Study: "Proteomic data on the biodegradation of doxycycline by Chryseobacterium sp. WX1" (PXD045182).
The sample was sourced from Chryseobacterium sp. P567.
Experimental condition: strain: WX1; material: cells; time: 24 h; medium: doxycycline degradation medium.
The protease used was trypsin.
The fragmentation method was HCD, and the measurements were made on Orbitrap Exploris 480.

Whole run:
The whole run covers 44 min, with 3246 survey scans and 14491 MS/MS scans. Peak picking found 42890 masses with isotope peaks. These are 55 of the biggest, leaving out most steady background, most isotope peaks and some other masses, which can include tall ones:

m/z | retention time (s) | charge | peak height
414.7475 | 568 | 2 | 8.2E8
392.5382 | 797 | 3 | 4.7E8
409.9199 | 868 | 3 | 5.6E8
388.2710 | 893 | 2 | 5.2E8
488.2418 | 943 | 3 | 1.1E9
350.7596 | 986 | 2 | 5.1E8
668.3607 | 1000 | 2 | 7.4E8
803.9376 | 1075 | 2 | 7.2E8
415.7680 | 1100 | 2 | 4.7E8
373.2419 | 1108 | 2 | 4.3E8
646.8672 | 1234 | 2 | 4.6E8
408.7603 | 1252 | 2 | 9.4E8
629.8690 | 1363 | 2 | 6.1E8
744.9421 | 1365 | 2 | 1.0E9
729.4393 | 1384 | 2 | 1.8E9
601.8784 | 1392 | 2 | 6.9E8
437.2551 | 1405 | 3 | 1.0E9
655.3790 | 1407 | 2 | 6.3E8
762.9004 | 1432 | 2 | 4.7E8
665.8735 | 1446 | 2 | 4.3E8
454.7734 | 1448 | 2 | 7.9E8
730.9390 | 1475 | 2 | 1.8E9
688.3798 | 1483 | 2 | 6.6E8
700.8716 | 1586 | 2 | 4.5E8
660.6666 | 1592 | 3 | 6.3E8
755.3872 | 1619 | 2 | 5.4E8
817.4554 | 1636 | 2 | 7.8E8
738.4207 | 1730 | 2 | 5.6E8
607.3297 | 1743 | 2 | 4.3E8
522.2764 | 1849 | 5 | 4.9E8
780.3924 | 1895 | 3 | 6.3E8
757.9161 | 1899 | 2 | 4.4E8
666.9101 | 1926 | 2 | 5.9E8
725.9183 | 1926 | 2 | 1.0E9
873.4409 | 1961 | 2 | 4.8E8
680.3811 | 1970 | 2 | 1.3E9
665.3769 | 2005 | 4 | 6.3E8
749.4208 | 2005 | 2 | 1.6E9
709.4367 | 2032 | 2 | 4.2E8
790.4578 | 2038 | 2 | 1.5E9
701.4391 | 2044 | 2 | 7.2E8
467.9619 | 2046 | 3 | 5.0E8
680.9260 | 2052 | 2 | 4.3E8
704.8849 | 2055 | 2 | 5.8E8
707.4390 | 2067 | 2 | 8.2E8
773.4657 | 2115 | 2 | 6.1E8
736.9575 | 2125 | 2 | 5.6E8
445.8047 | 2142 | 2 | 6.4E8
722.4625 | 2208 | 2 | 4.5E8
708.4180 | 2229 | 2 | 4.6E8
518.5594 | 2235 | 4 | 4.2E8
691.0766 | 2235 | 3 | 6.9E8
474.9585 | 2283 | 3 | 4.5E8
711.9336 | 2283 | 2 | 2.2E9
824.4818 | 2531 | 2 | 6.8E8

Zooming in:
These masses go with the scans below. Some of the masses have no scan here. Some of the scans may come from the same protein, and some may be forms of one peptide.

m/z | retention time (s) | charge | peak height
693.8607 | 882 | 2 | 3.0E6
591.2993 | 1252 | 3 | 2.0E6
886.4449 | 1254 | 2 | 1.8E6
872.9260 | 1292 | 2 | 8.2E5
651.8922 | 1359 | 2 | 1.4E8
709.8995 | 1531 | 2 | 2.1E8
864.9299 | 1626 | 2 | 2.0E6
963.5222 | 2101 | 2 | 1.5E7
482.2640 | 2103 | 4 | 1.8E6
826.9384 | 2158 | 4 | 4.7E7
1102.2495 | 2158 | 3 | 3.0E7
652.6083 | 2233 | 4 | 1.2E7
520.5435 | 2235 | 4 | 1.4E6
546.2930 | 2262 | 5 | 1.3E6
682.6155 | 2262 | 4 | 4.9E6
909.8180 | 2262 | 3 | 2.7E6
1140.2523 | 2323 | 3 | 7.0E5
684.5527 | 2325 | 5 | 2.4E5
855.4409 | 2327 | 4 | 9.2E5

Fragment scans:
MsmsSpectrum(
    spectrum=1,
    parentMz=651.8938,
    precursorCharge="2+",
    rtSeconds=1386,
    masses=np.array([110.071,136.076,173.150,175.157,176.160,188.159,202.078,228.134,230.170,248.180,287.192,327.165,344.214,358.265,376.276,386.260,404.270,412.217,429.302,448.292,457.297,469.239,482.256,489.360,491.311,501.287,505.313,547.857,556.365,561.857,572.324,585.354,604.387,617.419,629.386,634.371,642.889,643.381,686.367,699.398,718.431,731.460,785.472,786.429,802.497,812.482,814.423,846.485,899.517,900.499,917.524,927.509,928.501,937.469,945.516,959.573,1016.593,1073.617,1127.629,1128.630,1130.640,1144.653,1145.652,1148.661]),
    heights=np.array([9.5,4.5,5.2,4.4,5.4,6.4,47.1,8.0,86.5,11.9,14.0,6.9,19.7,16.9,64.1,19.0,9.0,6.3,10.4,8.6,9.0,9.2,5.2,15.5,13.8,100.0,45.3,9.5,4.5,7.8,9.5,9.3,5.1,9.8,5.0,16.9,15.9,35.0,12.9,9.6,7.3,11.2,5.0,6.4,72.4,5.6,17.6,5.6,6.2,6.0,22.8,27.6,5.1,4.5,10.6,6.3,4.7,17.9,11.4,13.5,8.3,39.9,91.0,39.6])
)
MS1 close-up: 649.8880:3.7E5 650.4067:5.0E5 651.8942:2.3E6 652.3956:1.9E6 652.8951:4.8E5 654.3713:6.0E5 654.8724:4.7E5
Best match: (+229.16)-NIQNIDK(+229.16) [80%] / (+229.16)-NLQNLDK(+229.16) [15%]
Mass alone cannot separate the I and L versions.
Protein: YicC family protein (EU348_06065, A0A411DK90, Chryseobacterium indologenes)
What each peak is (best match): 230.170 is tag ion, 344.214 is b(1), 358.265 is y(1)-H2O, 376.276 is y(1), 429.302 is a(2), 457.297 is b(2), 585.354 is b(3), 604.387 is y(3), 642.889 is parent-H2O++, 643.381 is parent-NH3++, 699.398 is b(4), 718.431 is y(4), 812.482 is b(5), 846.485 is y(5), 899.517 is a(6), 927.509 is b(6), 959.573 is y(6)

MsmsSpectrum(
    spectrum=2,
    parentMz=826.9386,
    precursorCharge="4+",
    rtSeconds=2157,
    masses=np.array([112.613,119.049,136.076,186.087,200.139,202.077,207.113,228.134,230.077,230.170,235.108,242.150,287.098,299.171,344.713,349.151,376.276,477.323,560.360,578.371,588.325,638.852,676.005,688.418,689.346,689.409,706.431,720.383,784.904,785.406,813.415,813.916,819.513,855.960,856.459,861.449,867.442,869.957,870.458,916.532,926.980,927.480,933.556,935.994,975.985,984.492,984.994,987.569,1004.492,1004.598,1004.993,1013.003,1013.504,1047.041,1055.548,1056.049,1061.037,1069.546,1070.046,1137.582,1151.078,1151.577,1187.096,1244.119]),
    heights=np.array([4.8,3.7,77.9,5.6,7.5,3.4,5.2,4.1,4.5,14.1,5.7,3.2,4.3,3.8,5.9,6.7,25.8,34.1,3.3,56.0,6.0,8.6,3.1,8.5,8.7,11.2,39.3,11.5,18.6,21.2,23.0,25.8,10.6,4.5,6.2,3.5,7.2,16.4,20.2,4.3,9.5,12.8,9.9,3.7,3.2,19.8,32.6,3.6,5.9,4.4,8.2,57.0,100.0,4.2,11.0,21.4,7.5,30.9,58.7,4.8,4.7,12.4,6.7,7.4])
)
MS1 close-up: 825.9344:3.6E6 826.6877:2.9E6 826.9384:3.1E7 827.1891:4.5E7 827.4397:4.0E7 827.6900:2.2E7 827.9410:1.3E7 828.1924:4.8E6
Best match: (+229.16)-MNVDK(+229.16)ETYEGLNDGLYANLQTTK(+229.16) [99%]
Protein: peptidylprolyl isomerase (EG352_01570, A0AAD1DY86, Chryseobacterium indologenes)
What each peak is: 136.076 is immonium Y, 186.087 is AN internal, 200.139 is LN-CO internal, 207.113 is YA-CO internal, 228.134 is LN internal, 230.077 is ND internal, 230.170 is tag ion, 235.108 is YA internal, 242.150 is LQ internal, 287.098 is NDG internal, 299.171 is ANL internal, 344.713 is y(4)-H2O++, 349.151 is YAN internal, 376.276 is y(1), 477.323 is y(2), 560.360 is y(3)-H2O, 578.371 is y(3), 588.325 is b(6)++, 638.852 is b(7)++, 688.418 is y(4)-H2O, 689.346 is b(4), 689.409 is y(4)-NH3, 706.431 is y(4), 720.383 is b(8)++, 784.904 is b(9)++, 785.406 is b(9)++ 13C, 813.415 is b(10)++, 813.916 is b(10)++ 13C, 819.513 is y(5), 861.449 is b(11)-NH3++, 869.957 is b(11)++, 870.458 is b(11)++ 13C, 916.532 is y(6)-NH3, 926.980 is b(12)++, 927.480 is b(12)++ 13C, 933.556 is y(6), 975.985 is b(13)-NH3++, 984.492 is b(13)++, 984.994 is b(13)++ 13C, 987.569 is y(7)-NH3, 1004.492 is b(14)-NH3++, 1004.598 is y(7), 1004.993 is b(14)-NH3++ 13C, 1013.003 is b(14)++, 1013.504 is b(14)++ 13C, 1061.037 is b(15)-NH3++, 1069.546 is b(15)++, 1070.046 is b(15)++ 13C, 1151.078 is b(16)++, 1151.577 is b(16)++ 13C

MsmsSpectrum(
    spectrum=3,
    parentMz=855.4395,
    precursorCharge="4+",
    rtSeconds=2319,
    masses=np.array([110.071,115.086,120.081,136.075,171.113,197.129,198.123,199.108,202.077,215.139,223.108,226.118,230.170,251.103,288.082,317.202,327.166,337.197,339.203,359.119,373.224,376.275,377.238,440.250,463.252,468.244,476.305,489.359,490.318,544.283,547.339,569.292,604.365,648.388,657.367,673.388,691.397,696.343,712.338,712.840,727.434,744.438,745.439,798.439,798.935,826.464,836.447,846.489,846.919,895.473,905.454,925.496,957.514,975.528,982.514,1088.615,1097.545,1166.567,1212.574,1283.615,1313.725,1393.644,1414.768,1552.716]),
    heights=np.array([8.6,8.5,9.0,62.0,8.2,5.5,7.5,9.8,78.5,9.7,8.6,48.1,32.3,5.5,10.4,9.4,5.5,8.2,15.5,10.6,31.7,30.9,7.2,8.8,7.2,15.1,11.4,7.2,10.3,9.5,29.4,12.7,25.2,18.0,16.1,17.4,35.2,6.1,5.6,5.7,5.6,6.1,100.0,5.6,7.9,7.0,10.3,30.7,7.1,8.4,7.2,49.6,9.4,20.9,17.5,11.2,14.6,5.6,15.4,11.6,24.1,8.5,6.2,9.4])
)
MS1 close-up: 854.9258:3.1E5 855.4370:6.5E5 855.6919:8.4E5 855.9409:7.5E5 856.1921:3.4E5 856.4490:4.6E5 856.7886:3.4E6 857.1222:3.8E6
Best match: (+229.16)-FVQSYAGN(+0.98)N(+0.98)ATGSSYLITPQIETPTGNK(+229.16) [99%]
Protein: T9SS type A sorting domain-containing protein (EU348_08875, A0A411DLN2, Chryseobacterium indologenes)
What each peak is: 120.081 is immonium F, 136.075 is immonium Y, 171.113 is TP-CO internal, 197.129 is IT-H2O internal, 198.123 is PQ-CO internal, 199.108 is TP internal, 215.139 is IT internal, 223.108 is SY-CO internal, 226.118 is PQ internal, 230.170 is tag ion, 251.103 is SY internal, 288.082 is GN(+0.98)N(+0.98) internal, 327.166 is TPQ internal, 339.203 is PQI internal, 359.119 is AGN(+0.98)N(+0.98) internal, 373.224 is y(5)++, 376.275 is y(1), 377.238 is b(1), 440.250 is ITPQ internal, 468.244 is PQIE internal, 476.305 is b(2), 490.318 is y(2), 547.339 is y(3), 569.292 is PQIET internal, 604.365 is b(3), 648.388 is y(4), 657.367 is y(10)++, 673.388 is b(4)-H2O, 691.397 is b(4), 727.434 is y(5)-H2O, 745.439 is y(5), 836.447 is b(5)-H2O, 846.489 is y(6), 925.496 is b(6), 957.514 is y(7)-H2O, 975.528 is y(7), 982.514 is b(7), 1088.615 is y(8), 1097.545 is b(8), 1212.574 is b(9), 1283.615 is b(10), 1313.725 is y(10), 1414.768 is y(11)

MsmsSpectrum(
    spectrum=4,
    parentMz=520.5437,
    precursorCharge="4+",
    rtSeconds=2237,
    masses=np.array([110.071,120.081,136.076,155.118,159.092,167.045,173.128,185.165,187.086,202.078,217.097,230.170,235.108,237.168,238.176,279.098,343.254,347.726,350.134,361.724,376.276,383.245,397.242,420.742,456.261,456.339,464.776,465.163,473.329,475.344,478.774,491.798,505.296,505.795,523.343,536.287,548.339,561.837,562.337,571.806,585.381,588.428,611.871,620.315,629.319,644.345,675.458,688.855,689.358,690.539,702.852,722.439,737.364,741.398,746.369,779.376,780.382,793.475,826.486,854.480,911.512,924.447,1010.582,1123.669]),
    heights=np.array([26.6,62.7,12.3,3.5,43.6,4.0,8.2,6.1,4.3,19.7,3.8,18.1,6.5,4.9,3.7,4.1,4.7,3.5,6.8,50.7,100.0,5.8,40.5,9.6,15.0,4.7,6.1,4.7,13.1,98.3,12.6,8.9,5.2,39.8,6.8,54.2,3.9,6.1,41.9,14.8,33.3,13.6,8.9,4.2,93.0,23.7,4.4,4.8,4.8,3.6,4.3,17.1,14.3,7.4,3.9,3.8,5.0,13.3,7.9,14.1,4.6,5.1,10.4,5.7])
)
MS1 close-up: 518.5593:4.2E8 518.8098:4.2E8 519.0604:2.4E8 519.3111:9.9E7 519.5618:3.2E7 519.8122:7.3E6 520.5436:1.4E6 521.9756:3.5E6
Best match: (+229.16)-ILEHAYDADFSIVK(+229.16) [99%]
Protein: CoA transferase subunit A (EU348_08690, A0A411DLU1, Chryseobacterium indologenes)
What each peak is: 110.071 is immonium H, 120.081 is immonium F, 136.076 is immonium Y, 230.170 is tag ion, 235.108 is AY internal, 238.176 is y(2)++, 279.098 is YD internal, 343.254 is b(1), 350.134 is AYD internal, 361.724 is b(4)++, 376.276 is y(1), 397.242 is b(5)++, 456.339 is b(2), 465.163 is YDAD internal, 475.344 is y(2), 478.774 is b(6)++, 536.287 is b(7)++, 571.806 is b(8)++, 585.381 is b(3), 588.428 is y(3), 620.315 is b(9)-H2O++, 629.319 is b(9)++, 675.458 is y(4), 702.852 is b(10)++, 722.439 is b(4), 737.364 is b(11)-H2O++, 746.369 is b(11)++, 793.475 is b(5)

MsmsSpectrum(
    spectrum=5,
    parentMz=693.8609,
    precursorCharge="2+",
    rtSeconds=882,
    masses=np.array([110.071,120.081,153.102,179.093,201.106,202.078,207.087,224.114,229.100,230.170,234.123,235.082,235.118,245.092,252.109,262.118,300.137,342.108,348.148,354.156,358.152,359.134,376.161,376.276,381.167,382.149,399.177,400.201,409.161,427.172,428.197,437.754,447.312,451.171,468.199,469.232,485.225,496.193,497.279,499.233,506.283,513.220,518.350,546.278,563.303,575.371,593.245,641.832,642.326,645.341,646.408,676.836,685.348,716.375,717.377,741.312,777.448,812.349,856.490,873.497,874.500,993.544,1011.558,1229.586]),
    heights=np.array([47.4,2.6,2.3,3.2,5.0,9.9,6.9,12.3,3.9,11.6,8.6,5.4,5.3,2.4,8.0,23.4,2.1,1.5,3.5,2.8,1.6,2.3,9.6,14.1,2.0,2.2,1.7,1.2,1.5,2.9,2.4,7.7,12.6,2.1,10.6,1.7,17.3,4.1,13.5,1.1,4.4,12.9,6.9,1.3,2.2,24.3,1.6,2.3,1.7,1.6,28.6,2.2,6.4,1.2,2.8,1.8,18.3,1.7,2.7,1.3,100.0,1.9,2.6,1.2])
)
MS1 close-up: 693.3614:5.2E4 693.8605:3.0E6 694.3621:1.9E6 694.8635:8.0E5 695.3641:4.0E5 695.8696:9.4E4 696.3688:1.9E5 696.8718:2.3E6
Best match: NFNHPMAGAAK(+229.16) [99%]
Protein: CoA transferase subunit A (EU348_08690, A0A411DLU1, Chryseobacterium indologenes)
What each peak is: 110.071 is immonium H, 120.081 is immonium F, 201.106 is PM-CO internal, 224.114 is NH-CO internal, 229.100 is PM internal, 230.170 is tag ion, 234.123 is a(2), 235.118 is HP internal, 245.092 is b(2)-NH3, 252.109 is NH internal, 262.118 is b(2), 300.137 is PMA internal, 358.152 is b(3)-H2O, 359.134 is b(3)-NH3, 376.161 is b(3), 376.276 is y(1), 399.177 is FNH internal, 428.197 is PMAGA internal, 437.754 is y(7)++, 447.312 is y(2), 485.225 is a(4), 496.193 is b(4)-NH3, 499.233 is PMAGAA internal, 506.283 is y(8)++, 513.220 is b(4), 518.350 is y(3), 563.303 is y(9)++, 575.371 is y(4), 593.245 is b(5)-NH3, 646.408 is y(5), 685.348 is parent-NH3++, 741.312 is b(6), 777.448 is y(6), 812.349 is b(7), 874.500 is y(7), 1011.558 is y(8)

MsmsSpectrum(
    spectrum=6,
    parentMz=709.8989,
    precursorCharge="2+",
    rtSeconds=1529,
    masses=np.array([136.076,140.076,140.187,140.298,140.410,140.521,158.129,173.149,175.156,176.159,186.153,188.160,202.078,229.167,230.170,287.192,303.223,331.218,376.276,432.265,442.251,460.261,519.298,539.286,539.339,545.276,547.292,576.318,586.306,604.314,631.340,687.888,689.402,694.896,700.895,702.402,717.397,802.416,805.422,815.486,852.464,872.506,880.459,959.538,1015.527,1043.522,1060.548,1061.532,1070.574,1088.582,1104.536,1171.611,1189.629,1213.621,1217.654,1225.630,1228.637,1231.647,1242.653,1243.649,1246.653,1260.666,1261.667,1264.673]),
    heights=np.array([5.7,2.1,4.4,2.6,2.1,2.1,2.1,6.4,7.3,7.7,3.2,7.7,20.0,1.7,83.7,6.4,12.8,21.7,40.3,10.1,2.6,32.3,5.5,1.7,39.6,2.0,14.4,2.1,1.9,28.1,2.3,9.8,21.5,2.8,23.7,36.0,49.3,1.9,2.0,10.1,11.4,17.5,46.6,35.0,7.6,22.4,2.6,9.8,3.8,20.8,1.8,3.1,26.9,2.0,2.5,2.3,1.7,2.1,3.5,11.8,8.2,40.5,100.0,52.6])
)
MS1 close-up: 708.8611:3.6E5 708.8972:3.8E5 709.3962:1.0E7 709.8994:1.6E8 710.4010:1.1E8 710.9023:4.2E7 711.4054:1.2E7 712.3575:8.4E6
Best match: (+229.16)-TESGLYYK(+229.16) [99%]
Protein: peptidylprolyl isomerase (EG352_01570, A0AAD1DY86, Chryseobacterium indologenes)
What each peak is: 136.076 is immonium Y, 230.170 is tag ion, 303.223 is a(1), 331.218 is b(1), 376.276 is y(1), 432.265 is a(2), 442.251 is b(2)-H2O, 460.261 is b(2), 519.298 is a(3), 539.339 is y(2), 547.292 is b(3), 576.318 is a(4), 586.306 is b(4)-H2O, 604.314 is b(4), 689.402 is a(5), 700.895 is parent-H2O++, 702.402 is y(3), 717.397 is b(5), 815.486 is y(4), 852.464 is a(6), 872.506 is y(5), 880.459 is b(6), 959.538 is y(6), 1015.527 is a(7), 1043.522 is b(7), 1070.574 is y(7)-H2O, 1088.582 is y(7)

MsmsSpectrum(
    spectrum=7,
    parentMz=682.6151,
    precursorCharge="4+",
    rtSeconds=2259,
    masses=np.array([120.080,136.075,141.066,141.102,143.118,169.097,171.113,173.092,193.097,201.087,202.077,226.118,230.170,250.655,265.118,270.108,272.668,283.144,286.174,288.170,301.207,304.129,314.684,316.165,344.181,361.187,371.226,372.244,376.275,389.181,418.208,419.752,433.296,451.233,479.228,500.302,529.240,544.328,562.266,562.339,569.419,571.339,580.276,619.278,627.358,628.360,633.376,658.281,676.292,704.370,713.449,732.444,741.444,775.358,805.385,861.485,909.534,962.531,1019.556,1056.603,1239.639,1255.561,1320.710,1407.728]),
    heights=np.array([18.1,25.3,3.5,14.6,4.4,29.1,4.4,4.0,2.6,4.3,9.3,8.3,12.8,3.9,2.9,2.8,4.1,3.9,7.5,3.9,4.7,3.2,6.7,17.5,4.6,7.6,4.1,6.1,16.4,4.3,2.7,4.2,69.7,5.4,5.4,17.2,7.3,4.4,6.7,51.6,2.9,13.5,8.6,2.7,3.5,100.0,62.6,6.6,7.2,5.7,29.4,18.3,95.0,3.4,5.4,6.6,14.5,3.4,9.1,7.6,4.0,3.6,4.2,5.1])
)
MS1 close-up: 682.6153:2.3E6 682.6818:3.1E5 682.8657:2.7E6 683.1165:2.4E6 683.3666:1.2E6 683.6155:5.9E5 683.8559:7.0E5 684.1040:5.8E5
Best match: (+229.16)-AAQAGIPAFYTPAGYGTEVAEGK(+229.16) [99%]
Protein: CoA transferase subunit A (EU348_08690, A0A411DLU1, Chryseobacterium indologenes)
What each peak is: 120.080 is immonium F, 136.075 is immonium Y, 141.102 is PA-CO internal, 143.118 is GI-CO internal, 169.097 is PA internal, 171.113 is GI internal, 173.092 is AE-CO internal, 201.087 is AE internal, 226.118 is PAG internal, 230.170 is tag ion, 265.118 is YT internal, 272.668 is y(3)-H2O++, 301.207 is b(1), 316.165 is PAF internal, 372.244 is b(2), 376.275 is y(1), 389.181 is PAGY internal, 433.296 is y(2), 479.228 is PAFY internal, 500.302 is b(3), 544.328 is y(3)-H2O, 562.339 is y(3), 571.339 is b(4), 580.276 is PAFYT internal, 628.360 is b(5), 633.376 is y(4), 704.370 is y(12)++, 713.449 is a(6), 732.444 is y(5), 741.444 is b(6), 861.485 is y(6), 909.534 is b(8), 962.531 is y(7), 1019.556 is y(8), 1056.603 is b(9), 1239.639 is y(10), 1320.710 is b(11), 1407.728 is y(12)

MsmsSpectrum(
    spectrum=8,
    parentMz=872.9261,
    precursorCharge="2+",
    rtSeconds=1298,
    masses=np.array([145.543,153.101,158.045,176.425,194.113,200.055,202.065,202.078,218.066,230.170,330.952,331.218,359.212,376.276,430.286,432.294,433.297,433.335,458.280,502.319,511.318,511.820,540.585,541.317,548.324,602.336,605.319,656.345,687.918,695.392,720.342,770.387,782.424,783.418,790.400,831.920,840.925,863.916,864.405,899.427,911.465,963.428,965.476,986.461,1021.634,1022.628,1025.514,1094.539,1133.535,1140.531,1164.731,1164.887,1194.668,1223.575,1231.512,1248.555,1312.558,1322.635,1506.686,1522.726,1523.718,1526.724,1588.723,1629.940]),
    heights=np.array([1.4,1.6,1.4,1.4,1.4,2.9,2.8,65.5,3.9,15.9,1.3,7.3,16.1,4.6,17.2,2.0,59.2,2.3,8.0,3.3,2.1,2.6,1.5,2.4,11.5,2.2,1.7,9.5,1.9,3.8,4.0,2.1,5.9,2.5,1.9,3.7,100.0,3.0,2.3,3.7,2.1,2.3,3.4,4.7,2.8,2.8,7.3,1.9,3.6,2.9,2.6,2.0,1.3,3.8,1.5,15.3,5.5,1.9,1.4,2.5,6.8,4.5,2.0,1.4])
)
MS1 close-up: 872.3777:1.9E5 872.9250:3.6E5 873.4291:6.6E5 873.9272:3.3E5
Best match: (+229.16)-EVM(+15.99)DNESFN(+0.98)GK(+229.16) [99%]
Protein: YicC family protein (EU348_06065, A0A411DK90, Chryseobacterium indologenes)
What each peak is: 230.170 is tag ion, 331.218 is a(1), 359.212 is b(1), 376.276 is y(1), 430.286 is a(2), 433.297 is y(2), 458.280 is b(2), 541.317 is b(3)-CH4SO, 548.324 is y(3), 605.319 is b(3), 656.345 is b(4)-CH4SO, 695.392 is y(4), 720.342 is b(4), 770.387 is b(5)-CH4SO, 782.424 is y(5), 840.925 is parent-CH4SO++, 863.916 is parent-H2O++, 864.405 is parent-NH3++, 899.427 is b(6)-CH4SO, 911.465 is y(6), 963.428 is b(6), 986.461 is b(7)-CH4SO, 1025.514 is y(7), 1133.535 is b(8)-CH4SO, 1140.531 is y(8), 1223.575 is y(9)-CH4SO, 1248.555 is b(9)-CH4SO, 1312.558 is b(9), 1322.635 is y(10)-CH4SO

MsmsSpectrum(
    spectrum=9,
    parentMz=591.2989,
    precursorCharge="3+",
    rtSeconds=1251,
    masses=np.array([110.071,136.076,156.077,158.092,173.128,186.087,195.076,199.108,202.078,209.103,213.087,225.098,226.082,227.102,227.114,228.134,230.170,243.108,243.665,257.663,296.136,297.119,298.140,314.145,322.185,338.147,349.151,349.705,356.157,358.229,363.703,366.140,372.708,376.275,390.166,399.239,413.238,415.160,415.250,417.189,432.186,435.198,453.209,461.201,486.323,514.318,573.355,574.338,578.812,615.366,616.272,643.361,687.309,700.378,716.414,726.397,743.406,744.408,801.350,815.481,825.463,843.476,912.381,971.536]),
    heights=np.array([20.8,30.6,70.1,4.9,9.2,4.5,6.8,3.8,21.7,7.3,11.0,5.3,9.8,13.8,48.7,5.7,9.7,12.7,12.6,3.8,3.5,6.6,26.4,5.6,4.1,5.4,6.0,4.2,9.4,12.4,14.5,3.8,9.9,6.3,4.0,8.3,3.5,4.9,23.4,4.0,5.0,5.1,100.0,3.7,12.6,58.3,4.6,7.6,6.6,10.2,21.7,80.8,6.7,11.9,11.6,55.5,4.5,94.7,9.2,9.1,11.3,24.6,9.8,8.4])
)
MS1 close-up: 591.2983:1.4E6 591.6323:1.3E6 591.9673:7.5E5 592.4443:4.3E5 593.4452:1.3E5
Best match: (+229.16)-QGVETVQNAYPEAH [99%]
Protein: Uracil phosphoribosyltransferase (EU348_05710, A0A411DK23, Chryseobacterium indologenes)
What each peak is: 110.071 is immonium H, 136.076 is immonium Y, 156.077 is y(1), 158.092 is NA-CO internal, 186.087 is NA internal, 199.108 is PE-CO internal, 209.103 is y(2)-H2O, 227.102 is PE internal, 227.114 is y(2), 228.134 is VQ internal, 230.170 is tag ion, 243.108 is QN internal, 298.140 is PEA internal, 314.145 is QNA internal, 338.147 is y(3)-H2O, 349.151 is NAY internal, 356.157 is y(3), 358.229 is b(1), 390.166 is YPE internal, 415.250 is b(2), 435.198 is y(4)-H2O, 453.209 is y(4), 461.201 is AYPE internal, 486.323 is a(3), 514.318 is b(3), 615.366 is a(4), 616.272 is y(5), 643.361 is b(4), 687.309 is y(6), 716.414 is a(5), 726.397 is b(5)-H2O, 744.408 is b(5), 801.350 is y(7), 815.481 is a(6), 825.463 is b(6)-H2O, 843.476 is b(6), 912.381 is y(8)-NH3, 971.536 is b(7)

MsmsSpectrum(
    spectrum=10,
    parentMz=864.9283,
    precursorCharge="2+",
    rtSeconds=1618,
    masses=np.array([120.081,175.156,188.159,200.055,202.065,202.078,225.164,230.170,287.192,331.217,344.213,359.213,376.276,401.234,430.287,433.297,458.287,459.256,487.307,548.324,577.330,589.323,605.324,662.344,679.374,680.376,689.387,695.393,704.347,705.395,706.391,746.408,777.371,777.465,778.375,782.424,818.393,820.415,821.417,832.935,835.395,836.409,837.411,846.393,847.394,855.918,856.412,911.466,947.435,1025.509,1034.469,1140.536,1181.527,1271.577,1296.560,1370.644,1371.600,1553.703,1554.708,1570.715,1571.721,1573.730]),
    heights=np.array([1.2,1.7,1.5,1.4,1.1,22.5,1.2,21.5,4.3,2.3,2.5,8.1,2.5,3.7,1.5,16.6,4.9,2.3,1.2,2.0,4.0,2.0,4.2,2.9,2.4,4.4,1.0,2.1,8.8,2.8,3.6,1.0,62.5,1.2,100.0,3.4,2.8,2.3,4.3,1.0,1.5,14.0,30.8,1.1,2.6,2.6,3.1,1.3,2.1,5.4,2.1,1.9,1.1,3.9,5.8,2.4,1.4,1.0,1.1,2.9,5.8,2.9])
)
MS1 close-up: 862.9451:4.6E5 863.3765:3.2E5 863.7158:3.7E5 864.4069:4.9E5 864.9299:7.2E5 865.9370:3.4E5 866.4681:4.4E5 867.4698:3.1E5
Relative to scan 8, the neutral mass is about 16.00 Da lighter. Shared peaks include scan 8's y(1), y(2), y(3), y(4), y(5), y(6), y(7) and y(8). Moved by the same mass: scan 8's b(3) to 589.323, b(4) to 704.347, b(6) to 947.435, b(9) to 1296.560.
Best match: (+229.16)-EVMDNESFN(+0.98)GK(+229.16) [99%]
Protein: YicC family protein (EU348_06065, A0A411DK90, Chryseobacterium indologenes)
What each peak is: 120.081 is immonium F, 230.170 is tag ion, 331.217 is a(1), 359.213 is b(1), 376.276 is y(1), 430.287 is a(2), 433.297 is y(2), 548.324 is y(3), 589.323 is b(3), 695.393 is y(4), 704.347 is b(4), 782.424 is y(5), 818.393 is b(5), 855.918 is parent-H2O++, 856.412 is parent-NH3++, 911.466 is y(6), 947.435 is b(6), 1025.509 is y(7), 1034.469 is b(7), 1140.536 is y(8), 1181.527 is b(8), 1271.577 is y(9), 1296.560 is b(9), 1370.644 is y(10)

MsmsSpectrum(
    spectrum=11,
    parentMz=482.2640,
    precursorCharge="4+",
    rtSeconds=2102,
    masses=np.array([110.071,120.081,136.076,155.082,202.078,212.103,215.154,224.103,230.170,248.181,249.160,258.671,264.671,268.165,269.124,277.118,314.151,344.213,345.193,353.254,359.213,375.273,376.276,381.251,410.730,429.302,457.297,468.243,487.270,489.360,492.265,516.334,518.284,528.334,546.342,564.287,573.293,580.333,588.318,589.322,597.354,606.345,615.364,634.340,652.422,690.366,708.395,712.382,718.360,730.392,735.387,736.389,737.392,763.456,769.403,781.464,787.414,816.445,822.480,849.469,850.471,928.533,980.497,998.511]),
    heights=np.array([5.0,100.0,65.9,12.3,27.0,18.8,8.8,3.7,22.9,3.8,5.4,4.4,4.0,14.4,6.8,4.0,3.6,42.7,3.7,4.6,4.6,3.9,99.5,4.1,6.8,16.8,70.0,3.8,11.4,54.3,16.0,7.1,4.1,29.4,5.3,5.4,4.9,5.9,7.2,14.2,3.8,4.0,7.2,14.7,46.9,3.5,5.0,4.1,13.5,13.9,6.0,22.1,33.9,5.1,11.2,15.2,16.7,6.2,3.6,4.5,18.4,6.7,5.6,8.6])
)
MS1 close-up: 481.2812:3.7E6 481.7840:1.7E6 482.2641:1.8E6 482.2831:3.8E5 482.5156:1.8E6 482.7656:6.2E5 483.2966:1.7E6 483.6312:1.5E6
Best match: (+229.16)-NIASDGPNFEYLK(+229.16) [99%]
Protein: YicC family protein (EU348_06065, A0A411DK90, Chryseobacterium indologenes)
What each peak is: 120.081 is immonium F, 136.076 is immonium Y, 155.082 is GP internal, 212.103 is PN internal, 230.170 is tag ion, 269.124 is GPN internal, 277.118 is FE internal, 344.213 is b(1), 376.276 is y(1), 429.302 is a(2), 457.297 is b(2), 489.360 is y(2), 528.334 is b(3), 597.354 is b(4)-H2O, 615.364 is b(4), 652.422 is y(3), 712.382 is b(5)-H2O, 730.392 is b(5), 763.456 is y(4)-H2O, 769.403 is b(6)-H2O, 781.464 is y(4), 787.414 is b(6), 928.533 is y(5), 980.497 is b(8)-H2O, 998.511 is b(8)

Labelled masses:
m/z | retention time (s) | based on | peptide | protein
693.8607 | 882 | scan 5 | NFNHPMAGAAK(+229.16) | CoA transferase subunit A (A0A411DLU1)
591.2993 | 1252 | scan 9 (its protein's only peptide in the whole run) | (+229.16)-QGVETVQNAYPEAH | Uracil phosphoribosyltransferase (A0A411DK23) (rests on one peptide)
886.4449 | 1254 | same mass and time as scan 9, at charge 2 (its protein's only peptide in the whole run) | (+229.16)-QGVETVQNAYPEAH | Uracil phosphoribosyltransferase (A0A411DK23) (rests on one peptide)
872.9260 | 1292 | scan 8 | (+229.16)-EVM(+15.99)DNESFN(+0.98)GK(+229.16) | YicC family protein (A0A411DK90)
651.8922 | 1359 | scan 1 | (+229.16)-NIQNIDK(+229.16) (I or L uncertain) | YicC family protein (A0A411DK90)
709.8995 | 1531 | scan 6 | (+229.16)-TESGLYYK(+229.16) | peptidylprolyl isomerase (A0AAD1DY86)
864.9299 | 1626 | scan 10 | (+229.16)-EVMDNESFN(+0.98)GK(+229.16) | YicC family protein (A0A411DK90)
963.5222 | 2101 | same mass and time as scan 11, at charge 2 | (+229.16)-NIASDGPNFEYLK(+229.16) | YicC family protein (A0A411DK90)
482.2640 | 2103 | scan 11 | (+229.16)-NIASDGPNFEYLK(+229.16) | YicC family protein (A0A411DK90)
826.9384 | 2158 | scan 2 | (+229.16)-MNVDK(+229.16)ETYEGLNDGLYANLQTTK(+229.16) | peptidylprolyl isomerase (A0AAD1DY86)
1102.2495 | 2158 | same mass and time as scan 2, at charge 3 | (+229.16)-MNVDK(+229.16)ETYEGLNDGLYANLQTTK(+229.16) | peptidylprolyl isomerase (A0AAD1DY86)
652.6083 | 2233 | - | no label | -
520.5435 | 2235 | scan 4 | (+229.16)-ILEHAYDADFSIVK(+229.16) | CoA transferase subunit A (A0A411DLU1)
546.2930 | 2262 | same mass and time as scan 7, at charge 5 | (+229.16)-AAQAGIPAFYTPAGYGTEVAEGK(+229.16) | CoA transferase subunit A (A0A411DLU1)
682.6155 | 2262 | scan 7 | (+229.16)-AAQAGIPAFYTPAGYGTEVAEGK(+229.16) | CoA transferase subunit A (A0A411DLU1)
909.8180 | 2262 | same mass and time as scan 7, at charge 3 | (+229.16)-AAQAGIPAFYTPAGYGTEVAEGK(+229.16) | CoA transferase subunit A (A0A411DLU1)
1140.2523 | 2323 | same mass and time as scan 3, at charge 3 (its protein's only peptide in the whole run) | (+229.16)-FVQSYAGN(+0.98)N(+0.98)ATGSSYLITPQIETPTGNK(+229.16) | T9SS type A sorting domain-containing protein (A0A411DLN2) (rests on one peptide)
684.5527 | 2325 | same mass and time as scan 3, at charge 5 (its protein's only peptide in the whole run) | (+229.16)-FVQSYAGN(+0.98)N(+0.98)ATGSSYLITPQIETPTGNK(+229.16) | T9SS type A sorting domain-containing protein (A0A411DLN2) (rests on one peptide)
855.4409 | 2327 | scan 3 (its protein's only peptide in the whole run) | (+229.16)-FVQSYAGN(+0.98)N(+0.98)ATGSSYLITPQIETPTGNK(+229.16) | T9SS type A sorting domain-containing protein (A0A411DLN2) (rests on one peptide)

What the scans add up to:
- Scans 1, 8, 10 and 11: 3 peptides of YicC family protein (EU348_06065, A0A411DK90, Chryseobacterium indologenes). These scans cover residues 93-105, 158-164 and 228-238 of its 285 residues.
- Scans 2 and 6: 2 peptides of peptidylprolyl isomerase (EG352_01570, A0AAD1DY86, Chryseobacterium indologenes). These scans cover residues 10-32 and 246-253 of its 354 residues.
- Scans 4, 5 and 7: 3 peptides of CoA transferase subunit A (EU348_08690, A0A411DLU1, Chryseobacterium indologenes). These scans cover residues 110-132, 143-156 and 174-184 of its 233 residues.